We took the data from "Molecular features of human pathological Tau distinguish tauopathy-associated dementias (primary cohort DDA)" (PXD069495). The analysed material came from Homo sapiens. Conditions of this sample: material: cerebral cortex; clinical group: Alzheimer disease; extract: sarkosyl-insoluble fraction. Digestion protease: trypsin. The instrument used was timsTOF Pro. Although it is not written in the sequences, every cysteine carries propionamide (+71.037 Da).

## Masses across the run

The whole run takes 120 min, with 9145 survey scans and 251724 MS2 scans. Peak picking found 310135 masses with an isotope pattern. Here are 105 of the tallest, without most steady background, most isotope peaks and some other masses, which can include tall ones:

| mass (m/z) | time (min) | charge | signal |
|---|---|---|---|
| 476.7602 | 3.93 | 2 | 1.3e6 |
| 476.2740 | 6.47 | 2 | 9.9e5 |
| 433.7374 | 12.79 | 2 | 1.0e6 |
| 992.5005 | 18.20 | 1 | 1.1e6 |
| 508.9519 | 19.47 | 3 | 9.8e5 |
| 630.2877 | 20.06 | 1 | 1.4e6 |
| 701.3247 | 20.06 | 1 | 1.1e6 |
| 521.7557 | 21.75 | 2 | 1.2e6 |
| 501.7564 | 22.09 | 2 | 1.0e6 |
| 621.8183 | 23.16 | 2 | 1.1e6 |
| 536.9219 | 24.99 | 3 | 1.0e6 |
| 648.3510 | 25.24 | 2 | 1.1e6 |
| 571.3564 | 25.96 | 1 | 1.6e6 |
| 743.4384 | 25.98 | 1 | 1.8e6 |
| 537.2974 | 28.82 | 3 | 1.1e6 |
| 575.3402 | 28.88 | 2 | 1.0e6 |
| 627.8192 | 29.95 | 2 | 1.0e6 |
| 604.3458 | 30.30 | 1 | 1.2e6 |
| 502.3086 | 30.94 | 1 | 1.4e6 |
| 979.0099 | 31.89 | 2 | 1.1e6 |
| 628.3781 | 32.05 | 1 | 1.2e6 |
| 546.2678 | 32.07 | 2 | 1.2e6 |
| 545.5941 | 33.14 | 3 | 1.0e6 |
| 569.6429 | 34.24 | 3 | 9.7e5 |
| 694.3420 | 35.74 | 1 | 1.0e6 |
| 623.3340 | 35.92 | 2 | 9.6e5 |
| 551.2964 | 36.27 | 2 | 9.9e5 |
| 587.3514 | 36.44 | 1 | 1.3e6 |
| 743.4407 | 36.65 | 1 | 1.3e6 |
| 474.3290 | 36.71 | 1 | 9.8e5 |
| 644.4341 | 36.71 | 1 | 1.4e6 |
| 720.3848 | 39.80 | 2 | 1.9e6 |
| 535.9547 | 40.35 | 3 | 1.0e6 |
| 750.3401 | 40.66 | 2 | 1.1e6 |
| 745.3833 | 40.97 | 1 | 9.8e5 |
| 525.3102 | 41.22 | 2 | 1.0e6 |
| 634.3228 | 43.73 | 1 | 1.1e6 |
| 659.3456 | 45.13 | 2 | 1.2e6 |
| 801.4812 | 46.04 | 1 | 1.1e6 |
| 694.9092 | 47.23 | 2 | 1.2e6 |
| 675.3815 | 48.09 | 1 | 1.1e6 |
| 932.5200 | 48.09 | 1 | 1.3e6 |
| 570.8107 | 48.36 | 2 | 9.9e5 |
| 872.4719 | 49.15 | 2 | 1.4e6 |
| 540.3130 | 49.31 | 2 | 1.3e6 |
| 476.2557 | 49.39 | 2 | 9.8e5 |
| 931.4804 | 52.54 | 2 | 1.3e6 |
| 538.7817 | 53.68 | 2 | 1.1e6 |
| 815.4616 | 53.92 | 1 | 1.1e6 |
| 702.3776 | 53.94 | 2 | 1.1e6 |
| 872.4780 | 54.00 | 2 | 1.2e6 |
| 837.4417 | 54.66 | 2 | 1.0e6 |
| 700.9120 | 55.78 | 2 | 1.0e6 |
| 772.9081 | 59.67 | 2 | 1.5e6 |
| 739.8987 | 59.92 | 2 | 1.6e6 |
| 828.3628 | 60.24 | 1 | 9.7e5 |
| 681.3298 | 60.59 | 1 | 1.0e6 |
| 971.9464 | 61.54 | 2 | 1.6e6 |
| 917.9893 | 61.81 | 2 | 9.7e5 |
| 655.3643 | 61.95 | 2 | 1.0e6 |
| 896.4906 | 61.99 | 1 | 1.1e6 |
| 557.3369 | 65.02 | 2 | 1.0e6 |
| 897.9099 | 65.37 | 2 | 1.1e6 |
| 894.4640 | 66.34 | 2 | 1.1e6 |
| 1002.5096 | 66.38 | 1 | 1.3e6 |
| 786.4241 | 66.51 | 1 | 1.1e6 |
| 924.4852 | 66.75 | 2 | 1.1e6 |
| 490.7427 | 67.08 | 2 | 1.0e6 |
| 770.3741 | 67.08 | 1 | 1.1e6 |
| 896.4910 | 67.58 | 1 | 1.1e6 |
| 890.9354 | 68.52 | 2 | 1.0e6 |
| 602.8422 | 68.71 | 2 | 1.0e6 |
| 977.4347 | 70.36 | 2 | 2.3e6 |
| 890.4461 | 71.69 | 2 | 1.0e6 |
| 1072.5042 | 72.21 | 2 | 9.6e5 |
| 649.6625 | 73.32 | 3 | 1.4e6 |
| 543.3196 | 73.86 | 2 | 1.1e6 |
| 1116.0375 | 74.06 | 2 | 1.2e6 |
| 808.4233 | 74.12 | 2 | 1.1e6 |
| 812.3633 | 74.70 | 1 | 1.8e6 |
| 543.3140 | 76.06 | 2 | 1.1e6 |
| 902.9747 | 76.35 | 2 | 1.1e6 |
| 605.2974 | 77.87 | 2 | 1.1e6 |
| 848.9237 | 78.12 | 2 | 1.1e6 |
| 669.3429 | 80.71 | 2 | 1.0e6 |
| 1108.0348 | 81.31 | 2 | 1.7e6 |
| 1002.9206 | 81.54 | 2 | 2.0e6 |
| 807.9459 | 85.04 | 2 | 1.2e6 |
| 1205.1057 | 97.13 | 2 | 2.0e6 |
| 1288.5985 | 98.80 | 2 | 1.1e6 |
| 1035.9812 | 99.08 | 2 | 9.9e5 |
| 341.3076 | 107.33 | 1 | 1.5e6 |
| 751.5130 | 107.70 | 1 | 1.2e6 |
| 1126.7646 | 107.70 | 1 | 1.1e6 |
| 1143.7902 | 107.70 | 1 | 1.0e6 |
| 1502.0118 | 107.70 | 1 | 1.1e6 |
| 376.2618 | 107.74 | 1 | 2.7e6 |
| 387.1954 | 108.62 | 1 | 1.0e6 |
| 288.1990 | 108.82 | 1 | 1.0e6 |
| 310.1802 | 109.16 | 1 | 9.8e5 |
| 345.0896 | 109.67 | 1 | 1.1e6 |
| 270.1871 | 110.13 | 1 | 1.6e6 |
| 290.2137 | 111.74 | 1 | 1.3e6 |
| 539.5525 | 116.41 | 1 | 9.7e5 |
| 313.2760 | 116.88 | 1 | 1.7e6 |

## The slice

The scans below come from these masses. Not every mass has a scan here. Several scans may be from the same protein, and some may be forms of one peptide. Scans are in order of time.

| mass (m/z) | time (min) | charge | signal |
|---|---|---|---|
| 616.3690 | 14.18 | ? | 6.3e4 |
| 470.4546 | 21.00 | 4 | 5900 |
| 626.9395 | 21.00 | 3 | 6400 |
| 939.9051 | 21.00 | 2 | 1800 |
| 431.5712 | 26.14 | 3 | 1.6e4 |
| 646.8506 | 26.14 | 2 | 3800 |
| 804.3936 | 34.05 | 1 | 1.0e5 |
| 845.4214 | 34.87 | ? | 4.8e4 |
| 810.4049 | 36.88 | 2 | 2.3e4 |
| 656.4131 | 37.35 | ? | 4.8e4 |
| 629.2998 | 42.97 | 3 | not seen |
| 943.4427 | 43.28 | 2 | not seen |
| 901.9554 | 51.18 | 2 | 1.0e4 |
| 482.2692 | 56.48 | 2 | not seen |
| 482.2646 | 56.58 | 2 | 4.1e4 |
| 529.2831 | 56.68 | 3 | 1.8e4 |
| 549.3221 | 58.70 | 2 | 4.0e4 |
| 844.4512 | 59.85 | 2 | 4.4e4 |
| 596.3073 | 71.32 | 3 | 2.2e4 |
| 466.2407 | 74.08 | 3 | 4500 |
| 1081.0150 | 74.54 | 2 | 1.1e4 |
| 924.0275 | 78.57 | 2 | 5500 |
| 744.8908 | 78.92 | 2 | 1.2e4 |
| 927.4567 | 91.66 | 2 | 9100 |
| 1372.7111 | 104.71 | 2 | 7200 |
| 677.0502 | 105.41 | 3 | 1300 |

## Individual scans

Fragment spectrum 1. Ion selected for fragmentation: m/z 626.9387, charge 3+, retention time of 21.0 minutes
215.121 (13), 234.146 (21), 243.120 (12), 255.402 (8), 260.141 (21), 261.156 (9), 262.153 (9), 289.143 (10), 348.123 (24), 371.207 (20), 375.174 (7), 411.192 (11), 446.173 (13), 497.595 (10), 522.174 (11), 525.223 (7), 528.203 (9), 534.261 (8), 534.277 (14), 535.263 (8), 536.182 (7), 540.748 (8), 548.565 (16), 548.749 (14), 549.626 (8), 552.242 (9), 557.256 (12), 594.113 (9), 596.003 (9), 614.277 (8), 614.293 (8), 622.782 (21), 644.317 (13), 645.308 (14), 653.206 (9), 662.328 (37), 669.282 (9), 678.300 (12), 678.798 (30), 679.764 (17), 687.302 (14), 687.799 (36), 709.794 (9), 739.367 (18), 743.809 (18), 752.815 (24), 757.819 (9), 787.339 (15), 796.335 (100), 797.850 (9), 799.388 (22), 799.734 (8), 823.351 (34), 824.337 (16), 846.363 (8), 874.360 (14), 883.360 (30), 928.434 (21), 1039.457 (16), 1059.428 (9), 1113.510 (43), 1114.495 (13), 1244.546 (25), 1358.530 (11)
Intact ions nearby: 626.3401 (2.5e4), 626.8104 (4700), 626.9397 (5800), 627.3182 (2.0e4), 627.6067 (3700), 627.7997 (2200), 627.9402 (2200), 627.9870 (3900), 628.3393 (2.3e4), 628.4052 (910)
Assigned peaks:
y2 +SK: 234.146
y3 +H: 371.207
y4 +Y: 534.261
y5 +Q: 662.328
y6 +H: 799.388
y7 +E: 928.434
y9 +GQ: 1113.510
y9++: 557.256
y10 +M: 1244.546
y10++: 622.782
y11++ +E: 687.302
y12++ +M: 752.815
y13++ +S: 796.335
y14++ +C: 883.360
b3 +LCS: 375.174
y5-H2O: 644.317
y5-NH3: 645.308
y8-NH3: 1039.457
y9-NH3++: 548.749
y11-H2O++: 678.300
y11-NH3++: 678.798
y12-H2O++: 743.809
y13-H2O++: 787.339
y14-H2O++: 874.360
a2: 260.141
internal SME: 348.123
internal EMGQ: 446.173
internal CSME: 522.174
Sequence: LCSMEMGQEHQYHSK
Estimated confidence: very high, 99%
From: Calcium-dependent secretion activator 1 (CADPS, Q9ULU8)

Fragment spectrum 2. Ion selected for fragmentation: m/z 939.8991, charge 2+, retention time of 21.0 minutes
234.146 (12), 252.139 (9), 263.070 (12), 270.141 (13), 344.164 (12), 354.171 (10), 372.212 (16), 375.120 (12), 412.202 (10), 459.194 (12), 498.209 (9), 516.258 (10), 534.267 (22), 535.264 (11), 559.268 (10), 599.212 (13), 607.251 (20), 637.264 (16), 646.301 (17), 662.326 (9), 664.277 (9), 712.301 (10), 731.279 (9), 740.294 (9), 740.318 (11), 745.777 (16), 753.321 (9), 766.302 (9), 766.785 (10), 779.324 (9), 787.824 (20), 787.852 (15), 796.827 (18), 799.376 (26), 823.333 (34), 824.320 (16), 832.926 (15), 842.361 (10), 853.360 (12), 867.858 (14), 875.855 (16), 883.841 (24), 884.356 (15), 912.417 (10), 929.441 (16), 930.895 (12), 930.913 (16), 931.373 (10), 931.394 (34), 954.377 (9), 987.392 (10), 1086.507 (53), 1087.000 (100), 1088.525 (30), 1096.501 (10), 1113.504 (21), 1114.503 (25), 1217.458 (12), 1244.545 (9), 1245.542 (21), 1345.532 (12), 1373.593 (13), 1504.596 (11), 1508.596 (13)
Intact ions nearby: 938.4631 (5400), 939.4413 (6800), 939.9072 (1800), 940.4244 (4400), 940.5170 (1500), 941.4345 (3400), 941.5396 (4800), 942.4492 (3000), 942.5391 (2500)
Same neutral mass as scan 1, at another charge and at about the same time. Recurring here: that scan's y2, y4, y5, y6, y9 and y10.
Assigned peaks:
y2 +SK: 234.146
y4 +YH: 534.267
y5 +Q: 662.326
y6 +H: 799.376
y9 +GQE: 1113.504
y10 +M: 1244.545
y11 +E: 1373.593
b6: 766.302
b11: 1345.532
b12 +Y: 1508.596
b13++ +H: 823.333
y4-H2O: 516.258
y13-NH3++: 787.824
precursor-H2O++: 930.895
precursor-NH3++: 931.394
y9 isotope: 1114.503
Sequence: LCSMEMGQEHQYHSK
Estimated confidence: very high, 99%
From: Calcium-dependent secretion activator 1 (CADPS, Q9ULU8)

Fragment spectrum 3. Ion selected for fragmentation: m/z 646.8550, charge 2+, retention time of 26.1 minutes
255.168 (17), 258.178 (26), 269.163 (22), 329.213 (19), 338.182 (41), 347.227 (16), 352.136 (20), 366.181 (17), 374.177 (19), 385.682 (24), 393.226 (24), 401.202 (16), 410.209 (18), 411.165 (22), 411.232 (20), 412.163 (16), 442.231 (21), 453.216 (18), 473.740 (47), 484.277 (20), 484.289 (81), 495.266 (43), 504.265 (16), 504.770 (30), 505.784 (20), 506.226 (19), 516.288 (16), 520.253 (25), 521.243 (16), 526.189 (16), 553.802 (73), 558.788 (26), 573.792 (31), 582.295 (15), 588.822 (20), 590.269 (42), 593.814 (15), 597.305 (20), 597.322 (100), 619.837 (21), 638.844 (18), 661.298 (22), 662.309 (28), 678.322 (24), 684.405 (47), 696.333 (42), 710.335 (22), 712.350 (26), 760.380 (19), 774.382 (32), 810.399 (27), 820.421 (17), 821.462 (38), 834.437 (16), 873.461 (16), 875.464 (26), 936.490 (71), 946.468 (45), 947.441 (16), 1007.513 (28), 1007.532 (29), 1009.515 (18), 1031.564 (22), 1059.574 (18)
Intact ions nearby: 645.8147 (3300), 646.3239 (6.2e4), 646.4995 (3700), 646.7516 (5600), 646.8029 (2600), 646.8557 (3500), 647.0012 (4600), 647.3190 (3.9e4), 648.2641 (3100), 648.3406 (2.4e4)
Assigned peaks:
y3 +LSK: 347.227
y4 +H: 484.289
y6 +SL: 684.405
y7 +H: 821.462
y7++: 411.232
y8 +D: 936.490
y9 +A: 1007.532
y9++: 504.265
y10++ +V: 553.802
y11++ +S: 597.322
b7: 696.333
b9 +LH: 946.468
b9++: 473.740
b10 +L: 1059.574
b11++ +S: 573.792
y3-H2O: 329.213
y9-H2O++: 495.266
b7-H2O: 678.322
a3: 258.178
a10: 1031.564
internal HSL: 338.182
internal ADHS: 411.165
Sequence: VSVADHSLHLSK
Estimated confidence: very high, 99%
From: Peroxiredoxin-4 (PRDX4, Q13162)

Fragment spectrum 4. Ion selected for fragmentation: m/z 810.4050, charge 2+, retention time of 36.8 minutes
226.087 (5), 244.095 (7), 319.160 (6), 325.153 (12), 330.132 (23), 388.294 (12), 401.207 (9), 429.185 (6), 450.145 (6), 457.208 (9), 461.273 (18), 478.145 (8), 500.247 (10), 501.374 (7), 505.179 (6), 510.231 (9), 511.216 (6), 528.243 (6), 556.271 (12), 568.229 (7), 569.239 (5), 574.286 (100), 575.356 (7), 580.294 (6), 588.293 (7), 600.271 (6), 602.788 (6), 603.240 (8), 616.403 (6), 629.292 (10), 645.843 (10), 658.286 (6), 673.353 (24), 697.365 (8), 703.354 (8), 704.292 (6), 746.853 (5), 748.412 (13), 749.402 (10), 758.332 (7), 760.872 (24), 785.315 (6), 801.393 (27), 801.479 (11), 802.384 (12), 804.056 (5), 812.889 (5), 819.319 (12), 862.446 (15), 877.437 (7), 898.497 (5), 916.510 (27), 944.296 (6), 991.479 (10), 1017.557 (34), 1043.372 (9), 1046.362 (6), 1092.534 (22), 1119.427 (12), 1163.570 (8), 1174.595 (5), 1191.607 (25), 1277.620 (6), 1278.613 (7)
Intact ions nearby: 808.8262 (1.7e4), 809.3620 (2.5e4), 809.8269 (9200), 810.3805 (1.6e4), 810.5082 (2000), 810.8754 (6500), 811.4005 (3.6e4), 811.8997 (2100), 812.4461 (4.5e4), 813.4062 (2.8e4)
Assigned peaks:
y5: 461.273
y7 +CI: 748.412
y8 +N: 862.446
y9 +E: 991.479
y10 +T: 1092.534
y11 +A: 1163.570
y12 +N: 1277.620
b2 +EN: 244.095
b4 +VN: 457.208
b5 +A: 528.243
b6 +T: 629.292
b7 +E: 758.332
b3-H2O: 325.153
b5-H2O: 510.231
b5-NH3: 511.216
a5: 500.247
precursor-H2O++: 801.393
y12 isotope: 1278.613
Sequence: ENVNATENCISAVGK
Estimated confidence: high, 90%
From: Importin-5 (IPO5, O00410)
Probably co-isolated: CECDM[+15.9949]GFVPSADGK (2+), giving y3 319.160, b3 478.145, y6 574.286, y7 673.353, b7 944.296, b8 1043.372

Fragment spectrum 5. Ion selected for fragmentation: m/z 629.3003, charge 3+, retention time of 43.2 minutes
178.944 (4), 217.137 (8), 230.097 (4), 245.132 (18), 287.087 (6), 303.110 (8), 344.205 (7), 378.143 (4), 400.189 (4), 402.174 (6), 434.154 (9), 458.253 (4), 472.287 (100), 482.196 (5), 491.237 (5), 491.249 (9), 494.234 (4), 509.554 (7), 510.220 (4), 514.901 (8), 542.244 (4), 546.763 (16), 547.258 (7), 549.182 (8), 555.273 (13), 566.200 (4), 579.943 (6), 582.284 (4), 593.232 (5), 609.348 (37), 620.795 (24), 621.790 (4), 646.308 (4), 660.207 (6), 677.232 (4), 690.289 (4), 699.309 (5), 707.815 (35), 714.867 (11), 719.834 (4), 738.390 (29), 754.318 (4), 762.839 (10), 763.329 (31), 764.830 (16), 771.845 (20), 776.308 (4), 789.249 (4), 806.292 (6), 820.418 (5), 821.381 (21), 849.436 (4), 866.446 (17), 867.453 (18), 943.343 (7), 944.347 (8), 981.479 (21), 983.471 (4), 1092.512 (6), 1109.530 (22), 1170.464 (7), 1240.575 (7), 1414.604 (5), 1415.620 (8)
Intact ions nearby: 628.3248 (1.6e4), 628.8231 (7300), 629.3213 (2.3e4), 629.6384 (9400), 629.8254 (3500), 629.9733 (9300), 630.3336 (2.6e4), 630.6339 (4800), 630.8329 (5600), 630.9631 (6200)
Assigned peaks:
y4: 472.287
y5 +H: 609.348
y6 +E: 738.390
y7 +Q: 866.446
y8 +D: 981.479
y8++: 491.237
y9 +Q: 1109.530
y9++: 555.273
y10 +M: 1240.575
y10++: 620.795
y11++ +C: 707.815
y12++ +Q: 771.845
y12+++: 514.901
y13++ +V: 821.381
b2 +ML: 245.132
b3 +V: 344.205
b5 +QC: 646.308
b11: 1414.604
y7-NH3: 849.436
y9-NH3: 1092.512
y9-NH3++: 546.763
y11-NH3++: 699.309
y12-H2O++: 762.839
y12-NH3++: 763.329
a2: 217.137
internal QC: 303.110
internal QCM: 434.154
internal CMQD: 549.182
y7 isotope: 867.453
Sequence: MLVQCMQDQEHPSIR
Estimated confidence: very high, 99%
From: Importin-5 (IPO5, O00410)

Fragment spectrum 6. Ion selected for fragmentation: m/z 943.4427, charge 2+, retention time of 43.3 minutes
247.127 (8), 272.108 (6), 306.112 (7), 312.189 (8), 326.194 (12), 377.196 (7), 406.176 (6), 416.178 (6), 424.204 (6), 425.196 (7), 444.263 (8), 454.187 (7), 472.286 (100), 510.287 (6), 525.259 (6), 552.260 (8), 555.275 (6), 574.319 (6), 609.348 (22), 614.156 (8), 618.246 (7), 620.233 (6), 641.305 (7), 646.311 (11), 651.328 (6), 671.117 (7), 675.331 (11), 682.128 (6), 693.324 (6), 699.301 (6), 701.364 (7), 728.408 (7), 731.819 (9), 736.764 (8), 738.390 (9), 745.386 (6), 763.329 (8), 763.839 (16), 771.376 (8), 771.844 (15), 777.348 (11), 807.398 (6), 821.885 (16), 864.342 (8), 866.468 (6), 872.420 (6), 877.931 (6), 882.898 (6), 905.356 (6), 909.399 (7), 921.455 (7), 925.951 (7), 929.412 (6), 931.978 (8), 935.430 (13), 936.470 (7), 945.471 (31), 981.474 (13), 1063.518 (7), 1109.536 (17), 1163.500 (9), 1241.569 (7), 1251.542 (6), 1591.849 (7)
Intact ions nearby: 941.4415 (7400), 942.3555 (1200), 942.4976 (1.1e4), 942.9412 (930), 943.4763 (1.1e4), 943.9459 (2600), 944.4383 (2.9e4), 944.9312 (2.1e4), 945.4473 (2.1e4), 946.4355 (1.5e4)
The same neutral mass as scan 5, at another charge and at about the same time. Shared peaks include that scan's b5, y4, y5, y6, y8, y9, y9++ and y12++.
Assigned peaks:
y4: 472.286
y5 +H: 609.348
y6 +E: 738.390
y8 +DQ: 981.474
y9 +Q: 1109.536
y9++: 555.275
y12++ +QCM: 771.844
y14++ +LV: 877.931
b5: 646.311
b6 +M: 777.348
y11-NH3++: 699.301
y12-NH3++: 763.329
b3-H2O: 326.194
Sequence: MLVQCMQDQEHPSIR
Estimated confidence: very high, 99%
From: Importin-5 (IPO5, O00410)

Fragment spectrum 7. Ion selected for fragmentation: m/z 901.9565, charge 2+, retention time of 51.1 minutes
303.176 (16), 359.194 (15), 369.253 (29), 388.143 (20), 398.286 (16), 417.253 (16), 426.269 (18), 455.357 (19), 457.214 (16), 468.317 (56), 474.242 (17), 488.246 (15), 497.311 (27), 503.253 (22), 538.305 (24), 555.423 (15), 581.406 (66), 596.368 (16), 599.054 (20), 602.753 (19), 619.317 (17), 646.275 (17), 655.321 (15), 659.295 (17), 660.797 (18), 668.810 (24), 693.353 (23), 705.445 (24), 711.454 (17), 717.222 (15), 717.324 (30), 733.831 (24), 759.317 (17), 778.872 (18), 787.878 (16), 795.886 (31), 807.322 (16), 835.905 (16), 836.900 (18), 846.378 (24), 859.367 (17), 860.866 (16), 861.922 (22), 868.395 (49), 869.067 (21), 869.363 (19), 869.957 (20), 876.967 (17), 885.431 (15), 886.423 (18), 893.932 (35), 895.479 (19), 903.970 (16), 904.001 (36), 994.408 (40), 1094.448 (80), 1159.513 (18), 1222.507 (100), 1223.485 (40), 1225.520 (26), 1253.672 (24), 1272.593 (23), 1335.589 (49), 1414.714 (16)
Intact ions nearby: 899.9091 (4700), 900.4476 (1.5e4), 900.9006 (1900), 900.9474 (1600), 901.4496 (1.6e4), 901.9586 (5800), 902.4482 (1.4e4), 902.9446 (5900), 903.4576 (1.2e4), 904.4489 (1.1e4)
Assigned peaks:
y2 +QR: 303.176
y4 +GN: 474.242
y6 +DQ: 717.324
y7 +E: 846.378
y9 +TM[+15.9949]: 1094.448
y10 +Q: 1222.507
y11 +L: 1335.589
y14++ +AAL: 795.886
b5: 468.317
b6 +L: 581.406
y4-NH3: 457.214
y10-H2O++: 602.753
y11-H2O++: 659.295
precursor-CH4SO++: 869.957
internal ALLQ: 426.269
Sequence: VIAALLQTM[+15.9949]EDQGNQR
Estimated confidence: very high, 99%
From: Importin-5 (IPO5, O00410)

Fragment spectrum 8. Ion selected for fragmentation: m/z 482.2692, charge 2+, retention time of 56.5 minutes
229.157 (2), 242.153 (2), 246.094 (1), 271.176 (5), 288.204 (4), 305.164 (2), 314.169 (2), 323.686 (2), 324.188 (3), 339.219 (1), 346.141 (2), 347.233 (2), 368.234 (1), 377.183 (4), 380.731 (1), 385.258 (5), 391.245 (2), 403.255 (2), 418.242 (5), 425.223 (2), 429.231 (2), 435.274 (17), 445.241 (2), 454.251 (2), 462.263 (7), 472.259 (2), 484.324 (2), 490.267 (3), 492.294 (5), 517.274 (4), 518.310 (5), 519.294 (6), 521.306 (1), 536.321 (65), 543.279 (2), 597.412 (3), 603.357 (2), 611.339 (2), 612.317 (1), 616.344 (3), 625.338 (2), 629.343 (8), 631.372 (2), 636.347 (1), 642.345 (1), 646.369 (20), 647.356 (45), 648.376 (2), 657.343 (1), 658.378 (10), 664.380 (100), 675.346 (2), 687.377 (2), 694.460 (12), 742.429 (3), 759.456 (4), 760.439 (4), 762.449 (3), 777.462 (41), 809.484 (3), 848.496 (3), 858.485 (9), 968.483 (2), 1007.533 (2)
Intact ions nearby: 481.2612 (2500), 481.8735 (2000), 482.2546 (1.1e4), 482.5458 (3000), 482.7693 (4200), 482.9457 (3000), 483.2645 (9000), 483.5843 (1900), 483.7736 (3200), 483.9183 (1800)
Assigned peaks:
y2 +IR: 288.204
y3 +F: 435.274
y4 +T: 536.321
y5 +Q: 664.380
y6 +L: 777.462
y7 +A: 848.496
y2-NH3: 271.176
y3-NH3: 418.242
y4-H2O: 518.310
y4-NH3: 519.294
y5-H2O: 646.369
y5-NH3: 647.356
y5-H2O++: 323.686
y6-H2O: 759.456
y6-NH3: 760.439
internal QTF: 377.183
internal LQTF: 490.267
Sequence: DALQTFIR
Estimated confidence: very high, 99%
From: Calcium-dependent secretion activator 1 (CADPS, Q9ULU8)

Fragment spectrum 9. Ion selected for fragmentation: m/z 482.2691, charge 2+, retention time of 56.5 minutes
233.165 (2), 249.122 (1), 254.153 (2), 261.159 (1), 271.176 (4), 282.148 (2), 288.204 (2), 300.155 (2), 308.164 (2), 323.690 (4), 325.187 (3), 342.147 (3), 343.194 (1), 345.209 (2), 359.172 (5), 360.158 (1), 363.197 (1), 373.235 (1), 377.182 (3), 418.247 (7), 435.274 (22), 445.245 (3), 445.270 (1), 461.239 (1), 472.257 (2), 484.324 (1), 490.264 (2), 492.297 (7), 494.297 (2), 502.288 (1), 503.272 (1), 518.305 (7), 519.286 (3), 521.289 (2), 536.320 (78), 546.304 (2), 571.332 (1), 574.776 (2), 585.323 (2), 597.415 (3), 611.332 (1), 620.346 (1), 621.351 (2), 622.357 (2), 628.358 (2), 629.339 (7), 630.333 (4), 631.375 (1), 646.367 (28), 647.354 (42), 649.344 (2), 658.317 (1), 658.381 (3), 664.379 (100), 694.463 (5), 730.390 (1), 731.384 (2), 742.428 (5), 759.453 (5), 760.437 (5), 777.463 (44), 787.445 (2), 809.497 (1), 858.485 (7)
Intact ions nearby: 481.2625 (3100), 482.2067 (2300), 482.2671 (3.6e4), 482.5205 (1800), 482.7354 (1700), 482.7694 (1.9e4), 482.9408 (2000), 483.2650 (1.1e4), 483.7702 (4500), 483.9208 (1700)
The same precursor as scan 8 and at about the same time. The peaks in common include scan 8's y2, y3, y4, y5 and y6.
Assigned peaks:
y2 +IR: 288.204
y3 +F: 435.274
y4 +T: 536.320
y5 +Q: 664.379
y6 +L: 777.463
b3 +DAL: 300.155
y2-NH3: 271.176
y3-NH3: 418.247
y4-H2O: 518.305
y5-H2O: 646.367
y5-NH3: 647.354
y5-H2O++: 323.690
y6-H2O: 759.453
y6-NH3: 760.437
b3-H2O: 282.148
b6-H2O: 658.317
internal FI-CO: 233.165
internal TF: 249.122
internal FI: 261.159
internal QTF-H2O: 359.172
internal QTF: 377.182
internal LQTF: 490.264
Sequence: DALQTFIR
Estimated confidence: very high, 99%
From: Calcium-dependent secretion activator 1 (CADPS, Q9ULU8)

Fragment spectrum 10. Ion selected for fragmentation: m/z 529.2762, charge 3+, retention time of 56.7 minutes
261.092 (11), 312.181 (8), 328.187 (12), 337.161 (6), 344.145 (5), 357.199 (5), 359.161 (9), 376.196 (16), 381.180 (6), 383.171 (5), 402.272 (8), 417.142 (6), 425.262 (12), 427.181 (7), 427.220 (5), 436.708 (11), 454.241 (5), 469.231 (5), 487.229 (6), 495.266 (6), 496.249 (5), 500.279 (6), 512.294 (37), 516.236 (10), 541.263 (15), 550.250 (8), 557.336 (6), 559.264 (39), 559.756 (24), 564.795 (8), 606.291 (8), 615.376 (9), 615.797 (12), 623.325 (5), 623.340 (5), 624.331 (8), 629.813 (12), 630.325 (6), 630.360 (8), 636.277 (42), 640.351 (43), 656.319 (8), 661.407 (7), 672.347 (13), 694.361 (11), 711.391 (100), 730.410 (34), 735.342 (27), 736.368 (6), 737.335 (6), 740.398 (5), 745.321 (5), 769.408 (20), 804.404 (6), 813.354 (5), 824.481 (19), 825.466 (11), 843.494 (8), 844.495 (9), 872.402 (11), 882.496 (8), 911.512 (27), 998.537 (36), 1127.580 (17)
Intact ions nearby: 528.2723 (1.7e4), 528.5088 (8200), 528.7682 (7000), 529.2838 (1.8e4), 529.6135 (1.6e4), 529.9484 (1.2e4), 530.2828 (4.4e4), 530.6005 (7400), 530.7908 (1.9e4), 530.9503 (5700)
Assigned peaks:
y2 +HR: 312.181
y3 +I: 425.262
y4 +S: 512.294
y5 +Q: 640.351
y6 +A: 711.391
y7 +I: 824.481
y8 +S: 911.512
y9 +S: 998.537
y10 +E: 1127.580
y11++ +M: 629.813
y13+++ +DL: 496.249
b3 +VDL: 328.187
y4-NH3: 495.266
y5-NH3: 623.325
y6-NH3: 694.361
internal ME: 261.092
Sequence: VDLMESSIAQSIHR
Estimated confidence: very high, 99%
From: Calcium-dependent secretion activator 1 (CADPS, Q9ULU8) (or a close relative)

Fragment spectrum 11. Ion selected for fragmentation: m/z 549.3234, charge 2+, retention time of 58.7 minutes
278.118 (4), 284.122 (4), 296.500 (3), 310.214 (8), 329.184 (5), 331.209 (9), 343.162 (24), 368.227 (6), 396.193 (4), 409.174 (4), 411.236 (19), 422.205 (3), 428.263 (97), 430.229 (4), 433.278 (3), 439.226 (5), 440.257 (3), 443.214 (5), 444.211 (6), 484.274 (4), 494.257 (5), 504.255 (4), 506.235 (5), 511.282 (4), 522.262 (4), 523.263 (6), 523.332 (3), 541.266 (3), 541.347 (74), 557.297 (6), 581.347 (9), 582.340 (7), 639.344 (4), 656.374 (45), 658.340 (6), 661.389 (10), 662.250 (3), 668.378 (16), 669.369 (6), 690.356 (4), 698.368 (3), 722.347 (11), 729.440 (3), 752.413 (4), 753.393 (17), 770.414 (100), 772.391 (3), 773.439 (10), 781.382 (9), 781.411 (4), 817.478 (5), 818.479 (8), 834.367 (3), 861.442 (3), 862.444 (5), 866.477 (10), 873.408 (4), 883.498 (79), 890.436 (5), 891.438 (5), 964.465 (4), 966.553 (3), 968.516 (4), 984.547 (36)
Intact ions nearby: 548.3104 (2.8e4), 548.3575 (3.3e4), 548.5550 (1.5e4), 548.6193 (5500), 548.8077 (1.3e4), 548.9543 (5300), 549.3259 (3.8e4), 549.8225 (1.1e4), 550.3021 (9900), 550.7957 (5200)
Assigned peaks:
y3 +VGR: 331.209
y4 +P: 428.263
y5 +L: 541.347
y6 +D: 656.374
y7 +N: 770.414
y8 +L: 883.498
y9 +T: 984.547
b5: 557.297
y4-NH3: 411.236
y6-NH3: 639.344
y7-H2O: 752.413
y7-NH3: 753.393
y8-NH3: 866.477
b3-H2O: 310.214
internal TLN: 329.184
internal LND: 343.162
internal TLND: 444.211
Sequence: ITLNDLPVGR
Estimated confidence: very high, 99%
From: Peroxiredoxin-4 (PRDX4, Q13162)

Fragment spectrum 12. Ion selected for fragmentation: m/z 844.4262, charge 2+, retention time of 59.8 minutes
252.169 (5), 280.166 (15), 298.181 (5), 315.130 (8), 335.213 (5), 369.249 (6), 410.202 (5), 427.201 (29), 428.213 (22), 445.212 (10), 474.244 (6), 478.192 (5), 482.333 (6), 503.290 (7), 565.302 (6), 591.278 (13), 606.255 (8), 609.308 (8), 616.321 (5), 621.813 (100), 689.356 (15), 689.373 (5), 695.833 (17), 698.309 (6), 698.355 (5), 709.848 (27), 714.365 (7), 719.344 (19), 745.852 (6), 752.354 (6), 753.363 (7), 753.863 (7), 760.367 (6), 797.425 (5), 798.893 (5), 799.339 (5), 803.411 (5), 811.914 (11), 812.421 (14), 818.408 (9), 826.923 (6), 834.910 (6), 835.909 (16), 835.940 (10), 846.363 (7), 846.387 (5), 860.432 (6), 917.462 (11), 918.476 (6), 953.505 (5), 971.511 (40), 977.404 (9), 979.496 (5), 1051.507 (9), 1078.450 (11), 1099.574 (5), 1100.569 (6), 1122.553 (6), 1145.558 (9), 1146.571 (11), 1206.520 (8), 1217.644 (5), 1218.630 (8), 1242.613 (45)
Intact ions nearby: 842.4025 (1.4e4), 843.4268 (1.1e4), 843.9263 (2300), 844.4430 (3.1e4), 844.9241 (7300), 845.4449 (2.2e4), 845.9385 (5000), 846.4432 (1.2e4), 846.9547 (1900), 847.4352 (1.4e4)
Assigned peaks:
y4: 474.244
y7 +EDQ: 846.363
y8 +M: 977.404
y9 +T: 1078.450
y10 +Q: 1206.520
y13++ +ALL: 752.354
b4: 369.249
b5 +L: 482.333
b9: 971.511
b9-H2O: 953.505
precursor-NH3++: 835.909
Sequence: IAALLQTMEDQGNQR
Estimated confidence: very high, 99%
From: Importin-5 (IPO5, O00410)

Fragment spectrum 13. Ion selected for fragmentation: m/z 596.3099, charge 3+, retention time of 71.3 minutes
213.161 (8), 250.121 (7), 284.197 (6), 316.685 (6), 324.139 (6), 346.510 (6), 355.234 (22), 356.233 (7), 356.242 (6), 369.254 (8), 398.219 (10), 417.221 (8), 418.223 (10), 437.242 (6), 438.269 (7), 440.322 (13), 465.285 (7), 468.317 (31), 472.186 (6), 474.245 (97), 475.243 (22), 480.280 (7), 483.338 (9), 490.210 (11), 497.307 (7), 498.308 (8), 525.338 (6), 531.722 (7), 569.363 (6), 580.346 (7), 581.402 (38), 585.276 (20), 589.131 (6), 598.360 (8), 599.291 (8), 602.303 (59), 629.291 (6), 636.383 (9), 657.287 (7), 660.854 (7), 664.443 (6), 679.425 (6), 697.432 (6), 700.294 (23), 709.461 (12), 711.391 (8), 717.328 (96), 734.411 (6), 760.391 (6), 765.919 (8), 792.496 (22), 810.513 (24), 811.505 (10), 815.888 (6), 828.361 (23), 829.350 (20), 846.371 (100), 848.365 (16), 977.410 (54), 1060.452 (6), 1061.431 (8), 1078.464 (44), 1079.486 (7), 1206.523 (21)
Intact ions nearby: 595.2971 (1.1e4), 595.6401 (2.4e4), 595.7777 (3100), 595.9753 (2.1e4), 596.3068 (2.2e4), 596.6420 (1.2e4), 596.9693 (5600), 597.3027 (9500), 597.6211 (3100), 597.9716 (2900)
Compared with scan 7, the neutral mass is about 15.99 Da lighter. Recurring here: that scan's b5, b6, y4, y6 and y7. Shifted by that mass: scan 7's y9 to 1078.464, y10 to 1206.523.
Assigned peaks:
y3 +NQR: 417.221
y4 +G: 474.245
y5 +Q: 602.303
y6 +D: 717.328
y7 +E: 846.371
y8 +M: 977.410
y9 +T: 1078.464
y10 +Q: 1206.523
b2 +VI: 213.161
b3 +A: 284.197
b4 +A: 355.234
b5 +L: 468.317
b6 +L: 581.402
b7 +Q: 709.461
b8 +T: 810.513
y5-NH3: 585.276
y6-NH3: 700.294
y7-H2O: 828.361
y7-NH3: 829.350
y9-H2O: 1060.452
y9-NH3: 1061.431
b8-H2O: 792.496
a5: 440.322
Sequence: VIAALLQTMEDQGNQR
Estimated confidence: very high, 99%
From: Importin-5 (IPO5, O00410)

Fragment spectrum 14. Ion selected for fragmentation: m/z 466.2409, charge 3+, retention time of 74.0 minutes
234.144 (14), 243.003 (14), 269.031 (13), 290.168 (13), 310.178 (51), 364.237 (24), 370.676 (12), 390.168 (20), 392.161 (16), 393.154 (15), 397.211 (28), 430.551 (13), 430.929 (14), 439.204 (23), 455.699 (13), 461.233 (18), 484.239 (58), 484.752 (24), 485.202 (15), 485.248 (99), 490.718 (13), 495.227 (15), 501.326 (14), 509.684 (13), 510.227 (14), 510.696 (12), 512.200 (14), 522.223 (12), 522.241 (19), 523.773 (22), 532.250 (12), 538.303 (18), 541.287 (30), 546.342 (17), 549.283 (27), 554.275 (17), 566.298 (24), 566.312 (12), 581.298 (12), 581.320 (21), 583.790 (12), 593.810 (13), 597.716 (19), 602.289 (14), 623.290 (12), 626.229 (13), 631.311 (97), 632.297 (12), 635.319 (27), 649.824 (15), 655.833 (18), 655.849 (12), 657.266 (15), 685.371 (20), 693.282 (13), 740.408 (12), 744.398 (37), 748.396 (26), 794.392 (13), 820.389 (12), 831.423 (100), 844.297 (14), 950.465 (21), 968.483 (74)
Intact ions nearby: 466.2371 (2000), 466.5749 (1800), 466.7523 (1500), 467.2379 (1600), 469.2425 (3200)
Assigned peaks:
y2 +YK: 310.178
y3 +S: 397.211
y4 +S: 484.239
y5 +F: 631.311
y6 +I: 744.398
y7 +S: 831.423
y8 +H: 968.483
y8++: 484.752
y9++ +L: 541.287
b5: 566.298
y8-H2O: 950.465
b6-H2O: 635.319
b7-H2O: 748.396
a5: 538.303
internal ILH: 364.237
internal FSSY: 485.202
Sequence: SDILHSIFSSYK
Estimated confidence: very high, 99%
From: Importin-5 (IPO5, O00410)

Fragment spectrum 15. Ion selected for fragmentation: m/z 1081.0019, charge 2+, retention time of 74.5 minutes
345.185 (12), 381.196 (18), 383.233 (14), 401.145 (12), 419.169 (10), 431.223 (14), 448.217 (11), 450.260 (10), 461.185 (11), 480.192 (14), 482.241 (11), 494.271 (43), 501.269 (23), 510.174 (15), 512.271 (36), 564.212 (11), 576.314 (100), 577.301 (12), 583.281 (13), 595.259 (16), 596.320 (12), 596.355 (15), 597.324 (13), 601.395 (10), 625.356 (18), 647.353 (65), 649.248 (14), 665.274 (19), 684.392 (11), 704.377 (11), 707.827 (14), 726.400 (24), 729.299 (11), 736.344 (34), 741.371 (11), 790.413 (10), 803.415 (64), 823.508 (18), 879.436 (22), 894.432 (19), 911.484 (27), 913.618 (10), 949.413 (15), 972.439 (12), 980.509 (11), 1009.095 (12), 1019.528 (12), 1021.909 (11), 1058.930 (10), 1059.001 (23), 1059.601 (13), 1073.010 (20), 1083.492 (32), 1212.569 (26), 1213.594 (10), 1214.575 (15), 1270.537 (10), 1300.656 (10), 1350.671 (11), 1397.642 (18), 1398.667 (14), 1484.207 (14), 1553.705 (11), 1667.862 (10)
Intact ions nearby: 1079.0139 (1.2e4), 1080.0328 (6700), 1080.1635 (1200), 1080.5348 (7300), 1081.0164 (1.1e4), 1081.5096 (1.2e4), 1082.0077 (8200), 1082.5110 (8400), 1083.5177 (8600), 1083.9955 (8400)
Assigned peaks:
y5: 576.314
y6 +A: 647.353
y11: 1212.569
y13 +GQ: 1397.642
b4: 480.192
b6 +NA: 665.274
b9 +VGQ: 949.413
Sequence: YAACNAVGQMATDFAPGFQK
Estimated confidence: high, 90%
From: Importin-5 (IPO5, O00410)

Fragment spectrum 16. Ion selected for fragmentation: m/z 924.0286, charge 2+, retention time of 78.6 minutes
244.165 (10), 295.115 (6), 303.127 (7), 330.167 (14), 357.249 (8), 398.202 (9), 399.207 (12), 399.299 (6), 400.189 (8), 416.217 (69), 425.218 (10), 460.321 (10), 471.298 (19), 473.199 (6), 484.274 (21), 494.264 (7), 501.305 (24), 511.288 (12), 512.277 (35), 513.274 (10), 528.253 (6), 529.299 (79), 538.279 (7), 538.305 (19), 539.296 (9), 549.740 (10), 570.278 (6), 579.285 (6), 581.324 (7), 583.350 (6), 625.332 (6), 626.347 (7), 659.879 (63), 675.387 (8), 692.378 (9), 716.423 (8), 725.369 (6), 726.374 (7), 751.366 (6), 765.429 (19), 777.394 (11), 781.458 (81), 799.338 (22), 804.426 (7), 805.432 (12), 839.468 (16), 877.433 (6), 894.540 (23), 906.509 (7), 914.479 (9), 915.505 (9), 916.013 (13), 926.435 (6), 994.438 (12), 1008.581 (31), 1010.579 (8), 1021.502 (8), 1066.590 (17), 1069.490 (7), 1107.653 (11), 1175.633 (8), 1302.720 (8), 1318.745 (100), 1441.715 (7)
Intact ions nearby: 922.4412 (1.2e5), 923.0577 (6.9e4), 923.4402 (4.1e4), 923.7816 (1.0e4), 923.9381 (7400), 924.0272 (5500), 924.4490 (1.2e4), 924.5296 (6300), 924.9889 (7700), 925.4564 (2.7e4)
Assigned peaks:
y2 +PK: 244.165
y3 +L: 357.249
y4 +N: 471.298
y7 +PNV: 781.458
y8 +L: 894.540
y9 +N: 1008.581
y10 +V: 1107.653
y12 +PN: 1318.745
y12++: 659.879
y13++ +L: 716.423
b4: 416.217
b5 +L: 529.299
b6 +P: 626.347
b8 +NV: 839.468
b10 +NL: 1066.590
b4-H2O: 398.202
b5-H2O: 511.288
b5-NH3: 512.277
a5: 501.305
precursor-NH3++: 915.505
internal PNVN: 425.218
precursor-NH3++ isotope: 916.013
Sequence: LTSNLPNVNLPNVNLPK
Estimated confidence: very high, 99%
From: Calcium-dependent secretion activator 1 (CADPS, Q9ULU8)

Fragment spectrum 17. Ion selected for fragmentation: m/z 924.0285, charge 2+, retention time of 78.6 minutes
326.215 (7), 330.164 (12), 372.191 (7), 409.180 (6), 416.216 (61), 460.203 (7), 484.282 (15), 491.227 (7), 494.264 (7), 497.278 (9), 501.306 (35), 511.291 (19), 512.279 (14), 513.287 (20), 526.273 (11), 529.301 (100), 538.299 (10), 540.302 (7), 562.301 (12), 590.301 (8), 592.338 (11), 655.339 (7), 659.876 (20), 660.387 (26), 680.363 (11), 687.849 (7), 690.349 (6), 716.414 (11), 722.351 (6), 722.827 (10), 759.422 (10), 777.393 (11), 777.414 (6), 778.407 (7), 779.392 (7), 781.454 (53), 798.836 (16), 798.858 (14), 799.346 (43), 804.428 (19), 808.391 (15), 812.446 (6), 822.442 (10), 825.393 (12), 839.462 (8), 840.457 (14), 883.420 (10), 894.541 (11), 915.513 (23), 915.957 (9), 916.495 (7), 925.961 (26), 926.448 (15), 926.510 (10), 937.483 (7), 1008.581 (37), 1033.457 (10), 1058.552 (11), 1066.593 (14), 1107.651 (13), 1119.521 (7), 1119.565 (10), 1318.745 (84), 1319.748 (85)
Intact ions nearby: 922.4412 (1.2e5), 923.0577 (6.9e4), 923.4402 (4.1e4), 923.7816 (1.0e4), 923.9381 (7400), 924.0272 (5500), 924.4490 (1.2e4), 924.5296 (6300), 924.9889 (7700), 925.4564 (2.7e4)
Same precursor as scan 16 and at about the same time. Shared peaks include scan 16's b10, y7, y8, y9, y10, y12, y12++ and y13++.
Assigned peaks:
y7: 781.454
y8 +L: 894.541
y9 +N: 1008.581
y10 +V: 1107.651
y12 +PN: 1318.745
y12++: 659.876
y13++ +L: 716.414
b4: 416.216
b5 +L: 529.301
b8 +PNV: 839.462
b10 +NL: 1066.593
b5-H2O: 511.291
b8-NH3: 822.442
a5: 501.306
precursor-NH3++: 915.513
internal PNVNL: 538.299
y12 isotope: 1319.748
Sequence: LTSNLPNVNLPNVNLPK
Estimated confidence: high, 90%
From: Calcium-dependent secretion activator 1 (CADPS, Q9ULU8)

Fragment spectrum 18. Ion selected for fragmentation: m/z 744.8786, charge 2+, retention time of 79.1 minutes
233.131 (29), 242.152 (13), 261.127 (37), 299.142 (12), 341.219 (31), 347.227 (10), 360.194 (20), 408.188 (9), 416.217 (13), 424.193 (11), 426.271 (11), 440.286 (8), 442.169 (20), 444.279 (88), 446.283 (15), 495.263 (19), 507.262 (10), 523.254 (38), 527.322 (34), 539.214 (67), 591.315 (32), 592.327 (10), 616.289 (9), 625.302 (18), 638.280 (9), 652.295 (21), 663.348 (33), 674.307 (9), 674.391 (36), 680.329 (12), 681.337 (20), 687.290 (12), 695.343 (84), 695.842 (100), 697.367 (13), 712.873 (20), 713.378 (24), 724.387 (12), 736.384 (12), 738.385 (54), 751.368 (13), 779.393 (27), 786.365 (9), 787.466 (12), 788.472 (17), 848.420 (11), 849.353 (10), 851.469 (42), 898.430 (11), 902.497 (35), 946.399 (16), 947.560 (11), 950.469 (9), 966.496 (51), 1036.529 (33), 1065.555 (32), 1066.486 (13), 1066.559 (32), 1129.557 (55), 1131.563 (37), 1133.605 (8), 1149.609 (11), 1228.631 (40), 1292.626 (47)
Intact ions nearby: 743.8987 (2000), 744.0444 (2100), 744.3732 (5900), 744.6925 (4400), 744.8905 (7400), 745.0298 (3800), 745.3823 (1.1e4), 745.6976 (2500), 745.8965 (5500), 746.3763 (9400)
Assigned peaks:
y3 +SLK: 347.227
y4 +P: 444.279
y5 +M[+15.9949]: 591.315
y6 +F: 738.385
y7 +L: 851.469
y8 +D: 966.496
y9 +Y: 1129.557
y10 +Y: 1292.626
y11++ +P: 695.343
b3 +VPY: 360.194
b4 +Y: 523.254
b5 +D: 638.280
b6 +L: 751.368
b7 +F: 898.430
y4-H2O: 426.271
y5-CH4SO: 527.322
y6-CH4SO: 674.391
y7-CH4SO: 787.466
y8-CH4SO: 902.497
y9-CH4SO: 1065.555
y10-CH4SO: 1228.631
a4: 495.263
precursor-CH4SO++: 712.873
internal PYYD: 539.214
internal PYYDL: 652.295
y11++ isotope: 695.842
precursor-CH4SO++ isotope: 713.378
y9-CH4SO isotope: 1066.559
Sequence: VPYYDLFM[+15.9949]PSLK
Estimated confidence: very high, 98%
From: Importin-5 (IPO5, O00410) (or a close relative)

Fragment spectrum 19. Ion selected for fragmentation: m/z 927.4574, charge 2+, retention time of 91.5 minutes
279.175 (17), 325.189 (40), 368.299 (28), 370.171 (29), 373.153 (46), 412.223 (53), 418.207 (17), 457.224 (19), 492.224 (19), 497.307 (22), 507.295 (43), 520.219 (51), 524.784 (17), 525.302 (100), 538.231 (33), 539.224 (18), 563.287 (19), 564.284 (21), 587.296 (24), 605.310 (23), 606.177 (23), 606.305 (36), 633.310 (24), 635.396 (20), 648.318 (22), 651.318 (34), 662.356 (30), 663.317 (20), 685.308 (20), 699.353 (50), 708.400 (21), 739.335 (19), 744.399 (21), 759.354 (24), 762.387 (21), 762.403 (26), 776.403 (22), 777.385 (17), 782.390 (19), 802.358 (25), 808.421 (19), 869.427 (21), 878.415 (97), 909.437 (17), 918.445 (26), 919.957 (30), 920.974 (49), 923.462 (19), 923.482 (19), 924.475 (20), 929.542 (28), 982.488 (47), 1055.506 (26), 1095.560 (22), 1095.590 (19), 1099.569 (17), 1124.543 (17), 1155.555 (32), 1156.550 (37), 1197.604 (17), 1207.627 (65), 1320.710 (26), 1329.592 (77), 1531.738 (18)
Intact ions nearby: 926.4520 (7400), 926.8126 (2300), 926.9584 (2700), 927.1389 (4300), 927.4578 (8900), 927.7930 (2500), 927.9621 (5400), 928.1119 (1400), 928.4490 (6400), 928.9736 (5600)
Assigned peaks:
y5: 563.287
y6 +V: 662.356
y7 +N: 776.403
y8 +F: 923.462
y10 +TM: 1155.555
y11 +C: 1329.592
b3 +VPQ: 325.189
b4 +S: 412.223
b5 +I: 525.302
b6 +C: 699.353
b5-H2O: 507.295
b7-H2O: 782.390
a5: 497.307
precursor-H2O++: 918.445
y10 isotope: 1156.550
Sequence: VPQSICTMFNVMVDAK
Estimated confidence: very high, 99%
From: Calcium-dependent secretion activator 1 (CADPS, Q9ULU8)

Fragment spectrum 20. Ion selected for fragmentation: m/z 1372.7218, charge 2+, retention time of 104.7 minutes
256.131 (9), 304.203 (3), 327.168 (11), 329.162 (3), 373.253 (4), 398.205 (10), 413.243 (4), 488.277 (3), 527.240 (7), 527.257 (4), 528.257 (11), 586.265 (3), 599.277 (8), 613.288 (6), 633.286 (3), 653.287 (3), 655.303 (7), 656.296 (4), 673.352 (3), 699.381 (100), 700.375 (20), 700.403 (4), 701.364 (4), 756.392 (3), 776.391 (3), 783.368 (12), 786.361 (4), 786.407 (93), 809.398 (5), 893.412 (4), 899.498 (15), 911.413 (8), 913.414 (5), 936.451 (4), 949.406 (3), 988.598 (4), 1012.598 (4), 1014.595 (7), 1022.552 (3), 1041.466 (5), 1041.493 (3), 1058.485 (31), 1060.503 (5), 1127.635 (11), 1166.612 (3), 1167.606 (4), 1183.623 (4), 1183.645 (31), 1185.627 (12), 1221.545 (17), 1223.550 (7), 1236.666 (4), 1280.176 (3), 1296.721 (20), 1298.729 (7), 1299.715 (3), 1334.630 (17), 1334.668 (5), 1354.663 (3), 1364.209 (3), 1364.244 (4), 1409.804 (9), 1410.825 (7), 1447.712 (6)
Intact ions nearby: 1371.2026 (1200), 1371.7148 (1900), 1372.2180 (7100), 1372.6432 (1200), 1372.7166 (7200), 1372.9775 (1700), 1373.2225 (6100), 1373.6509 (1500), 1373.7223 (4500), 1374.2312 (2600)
Assigned peaks:
y3 +VVR: 373.253
y6 +PDN: 699.381
y7 +S: 786.407
y8 +L: 899.498
y11 +GNL: 1183.645
y12 +L: 1296.721
y13 +L: 1409.804
y23++: 1280.176
b7: 656.296
y11-NH3: 1166.612
b10-H2O: 1041.466
precursor-NH3++: 1364.209
y11-NH3 isotope: 1167.606
Sequence: [+43.0058]-AAAAAEQQQFYLLLGNLLSPDNVVR
Estimated confidence: very low, 35%
From: Importin-5 (IPO5, O00410), if the peptide is right

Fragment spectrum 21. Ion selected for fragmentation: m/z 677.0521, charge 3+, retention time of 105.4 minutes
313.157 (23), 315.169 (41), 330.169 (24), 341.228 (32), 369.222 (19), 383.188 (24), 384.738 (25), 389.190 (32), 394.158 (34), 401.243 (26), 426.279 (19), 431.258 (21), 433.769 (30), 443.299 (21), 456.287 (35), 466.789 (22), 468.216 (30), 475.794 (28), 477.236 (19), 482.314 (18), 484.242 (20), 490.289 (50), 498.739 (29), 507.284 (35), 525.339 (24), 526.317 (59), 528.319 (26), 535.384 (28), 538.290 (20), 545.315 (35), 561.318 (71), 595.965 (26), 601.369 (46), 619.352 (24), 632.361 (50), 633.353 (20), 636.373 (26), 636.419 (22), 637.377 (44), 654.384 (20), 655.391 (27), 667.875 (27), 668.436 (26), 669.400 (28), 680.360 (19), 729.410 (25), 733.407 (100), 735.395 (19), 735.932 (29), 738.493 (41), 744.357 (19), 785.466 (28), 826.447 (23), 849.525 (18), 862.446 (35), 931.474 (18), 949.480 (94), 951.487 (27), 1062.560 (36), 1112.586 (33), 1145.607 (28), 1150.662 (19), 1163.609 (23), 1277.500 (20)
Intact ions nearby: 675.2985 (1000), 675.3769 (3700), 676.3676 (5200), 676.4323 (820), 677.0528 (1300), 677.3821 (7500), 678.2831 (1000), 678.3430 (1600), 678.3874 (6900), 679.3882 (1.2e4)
Assigned peaks:
y4: 490.289
y5 +A: 561.318
y6 +A: 632.361
y7 +T: 733.407
y8 +E: 862.446
y9 +S: 949.480
y10 +L: 1062.560
y11 +T: 1163.609
b4: 426.279
b6 +EV: 654.384
y9-H2O: 931.474
y11-H2O: 1145.607
y14-NH3++: 729.410
b5-NH3: 538.290
b6-H2O: 636.373
b11-NH3: 1150.662
internal TAAA: 315.169
internal LSE: 330.169
internal VTLS: 401.243
Sequence: QLALEVIVTLSETAAAMLR
Estimated confidence: very high, 99%
From: Importin-5 (IPO5, O00410)

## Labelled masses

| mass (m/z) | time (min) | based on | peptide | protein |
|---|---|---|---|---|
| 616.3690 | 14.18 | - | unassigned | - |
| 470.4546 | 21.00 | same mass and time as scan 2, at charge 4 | LCSMEMGQEHQYHSK | CADPS |
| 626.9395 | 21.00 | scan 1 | LCSMEMGQEHQYHSK | CADPS |
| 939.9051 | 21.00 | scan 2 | LCSMEMGQEHQYHSK | CADPS |
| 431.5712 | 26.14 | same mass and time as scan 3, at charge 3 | VSVADHSLHLSK | PRDX4 |
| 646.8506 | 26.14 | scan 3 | VSVADHSLHLSK | PRDX4 |
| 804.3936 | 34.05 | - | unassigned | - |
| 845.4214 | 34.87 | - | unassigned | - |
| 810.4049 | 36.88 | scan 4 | ENVNATENCISAVGK | IPO5 |
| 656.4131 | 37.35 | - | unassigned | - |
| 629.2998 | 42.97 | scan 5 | MLVQCMQDQEHPSIR | IPO5 |
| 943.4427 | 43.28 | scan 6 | MLVQCMQDQEHPSIR | IPO5 |
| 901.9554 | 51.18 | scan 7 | VIAALLQTM[+15.9949]EDQGNQR | IPO5 |
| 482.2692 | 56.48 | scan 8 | DALQTFIR | CADPS |
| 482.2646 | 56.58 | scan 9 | DALQTFIR | CADPS |
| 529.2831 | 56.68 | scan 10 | VDLMESSIAQSIHR | CADPS (or a close relative) |
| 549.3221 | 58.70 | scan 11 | ITLNDLPVGR | PRDX4 |
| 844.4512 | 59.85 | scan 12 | IAALLQTMEDQGNQR | IPO5 |
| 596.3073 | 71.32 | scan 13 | VIAALLQTMEDQGNQR | IPO5 |
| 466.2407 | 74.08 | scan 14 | SDILHSIFSSYK | IPO5 |
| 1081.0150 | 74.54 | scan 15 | YAACNAVGQMATDFAPGFQK | IPO5 |
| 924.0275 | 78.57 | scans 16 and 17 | LTSNLPNVNLPNVNLPK | CADPS |
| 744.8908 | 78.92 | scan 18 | VPYYDLFM[+15.9949]PSLK | IPO5 (or a close relative) |
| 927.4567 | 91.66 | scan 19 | VPQSICTMFNVMVDAK | CADPS |
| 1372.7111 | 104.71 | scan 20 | [+43.0058]-AAAAAEQQQFYLLLGNLLSPDNVVR (only a guess) | IPO5, if the peptide is right |
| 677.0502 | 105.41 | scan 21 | QLALEVIVTLSETAAAMLR | IPO5 |

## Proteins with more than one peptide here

- Scans 1, 2, 8, 9, 10, 16, 17 and 19: 5 peptides of Calcium-dependent secretion activator 1 (CADPS, Q9ULU8). These scans cover residues 985-998, 1011-1027, 1072-1079, 1130-1145 and 1151-1165 of its 1353 residues. 1 of the peptides could also come from a close relative.
- Scans 3 and 11: 2 peptides of Peroxiredoxin-4 (PRDX4, Q13162). These scans cover residues 67-78 and 214-223 of its 271 residues.
- Scans 4, 5, 6, 7, 12, 13, 14, 15, 18 and 21: 8 peptides of Importin-5 (IPO5, O00410). These scans cover residues 176-190, 277-295, 417-436, 442-457, 528-539, 843-854 and 964-978 of its 1097 residues. 1 of the peptides could also come from a close relative. Scan 20 may belong here too.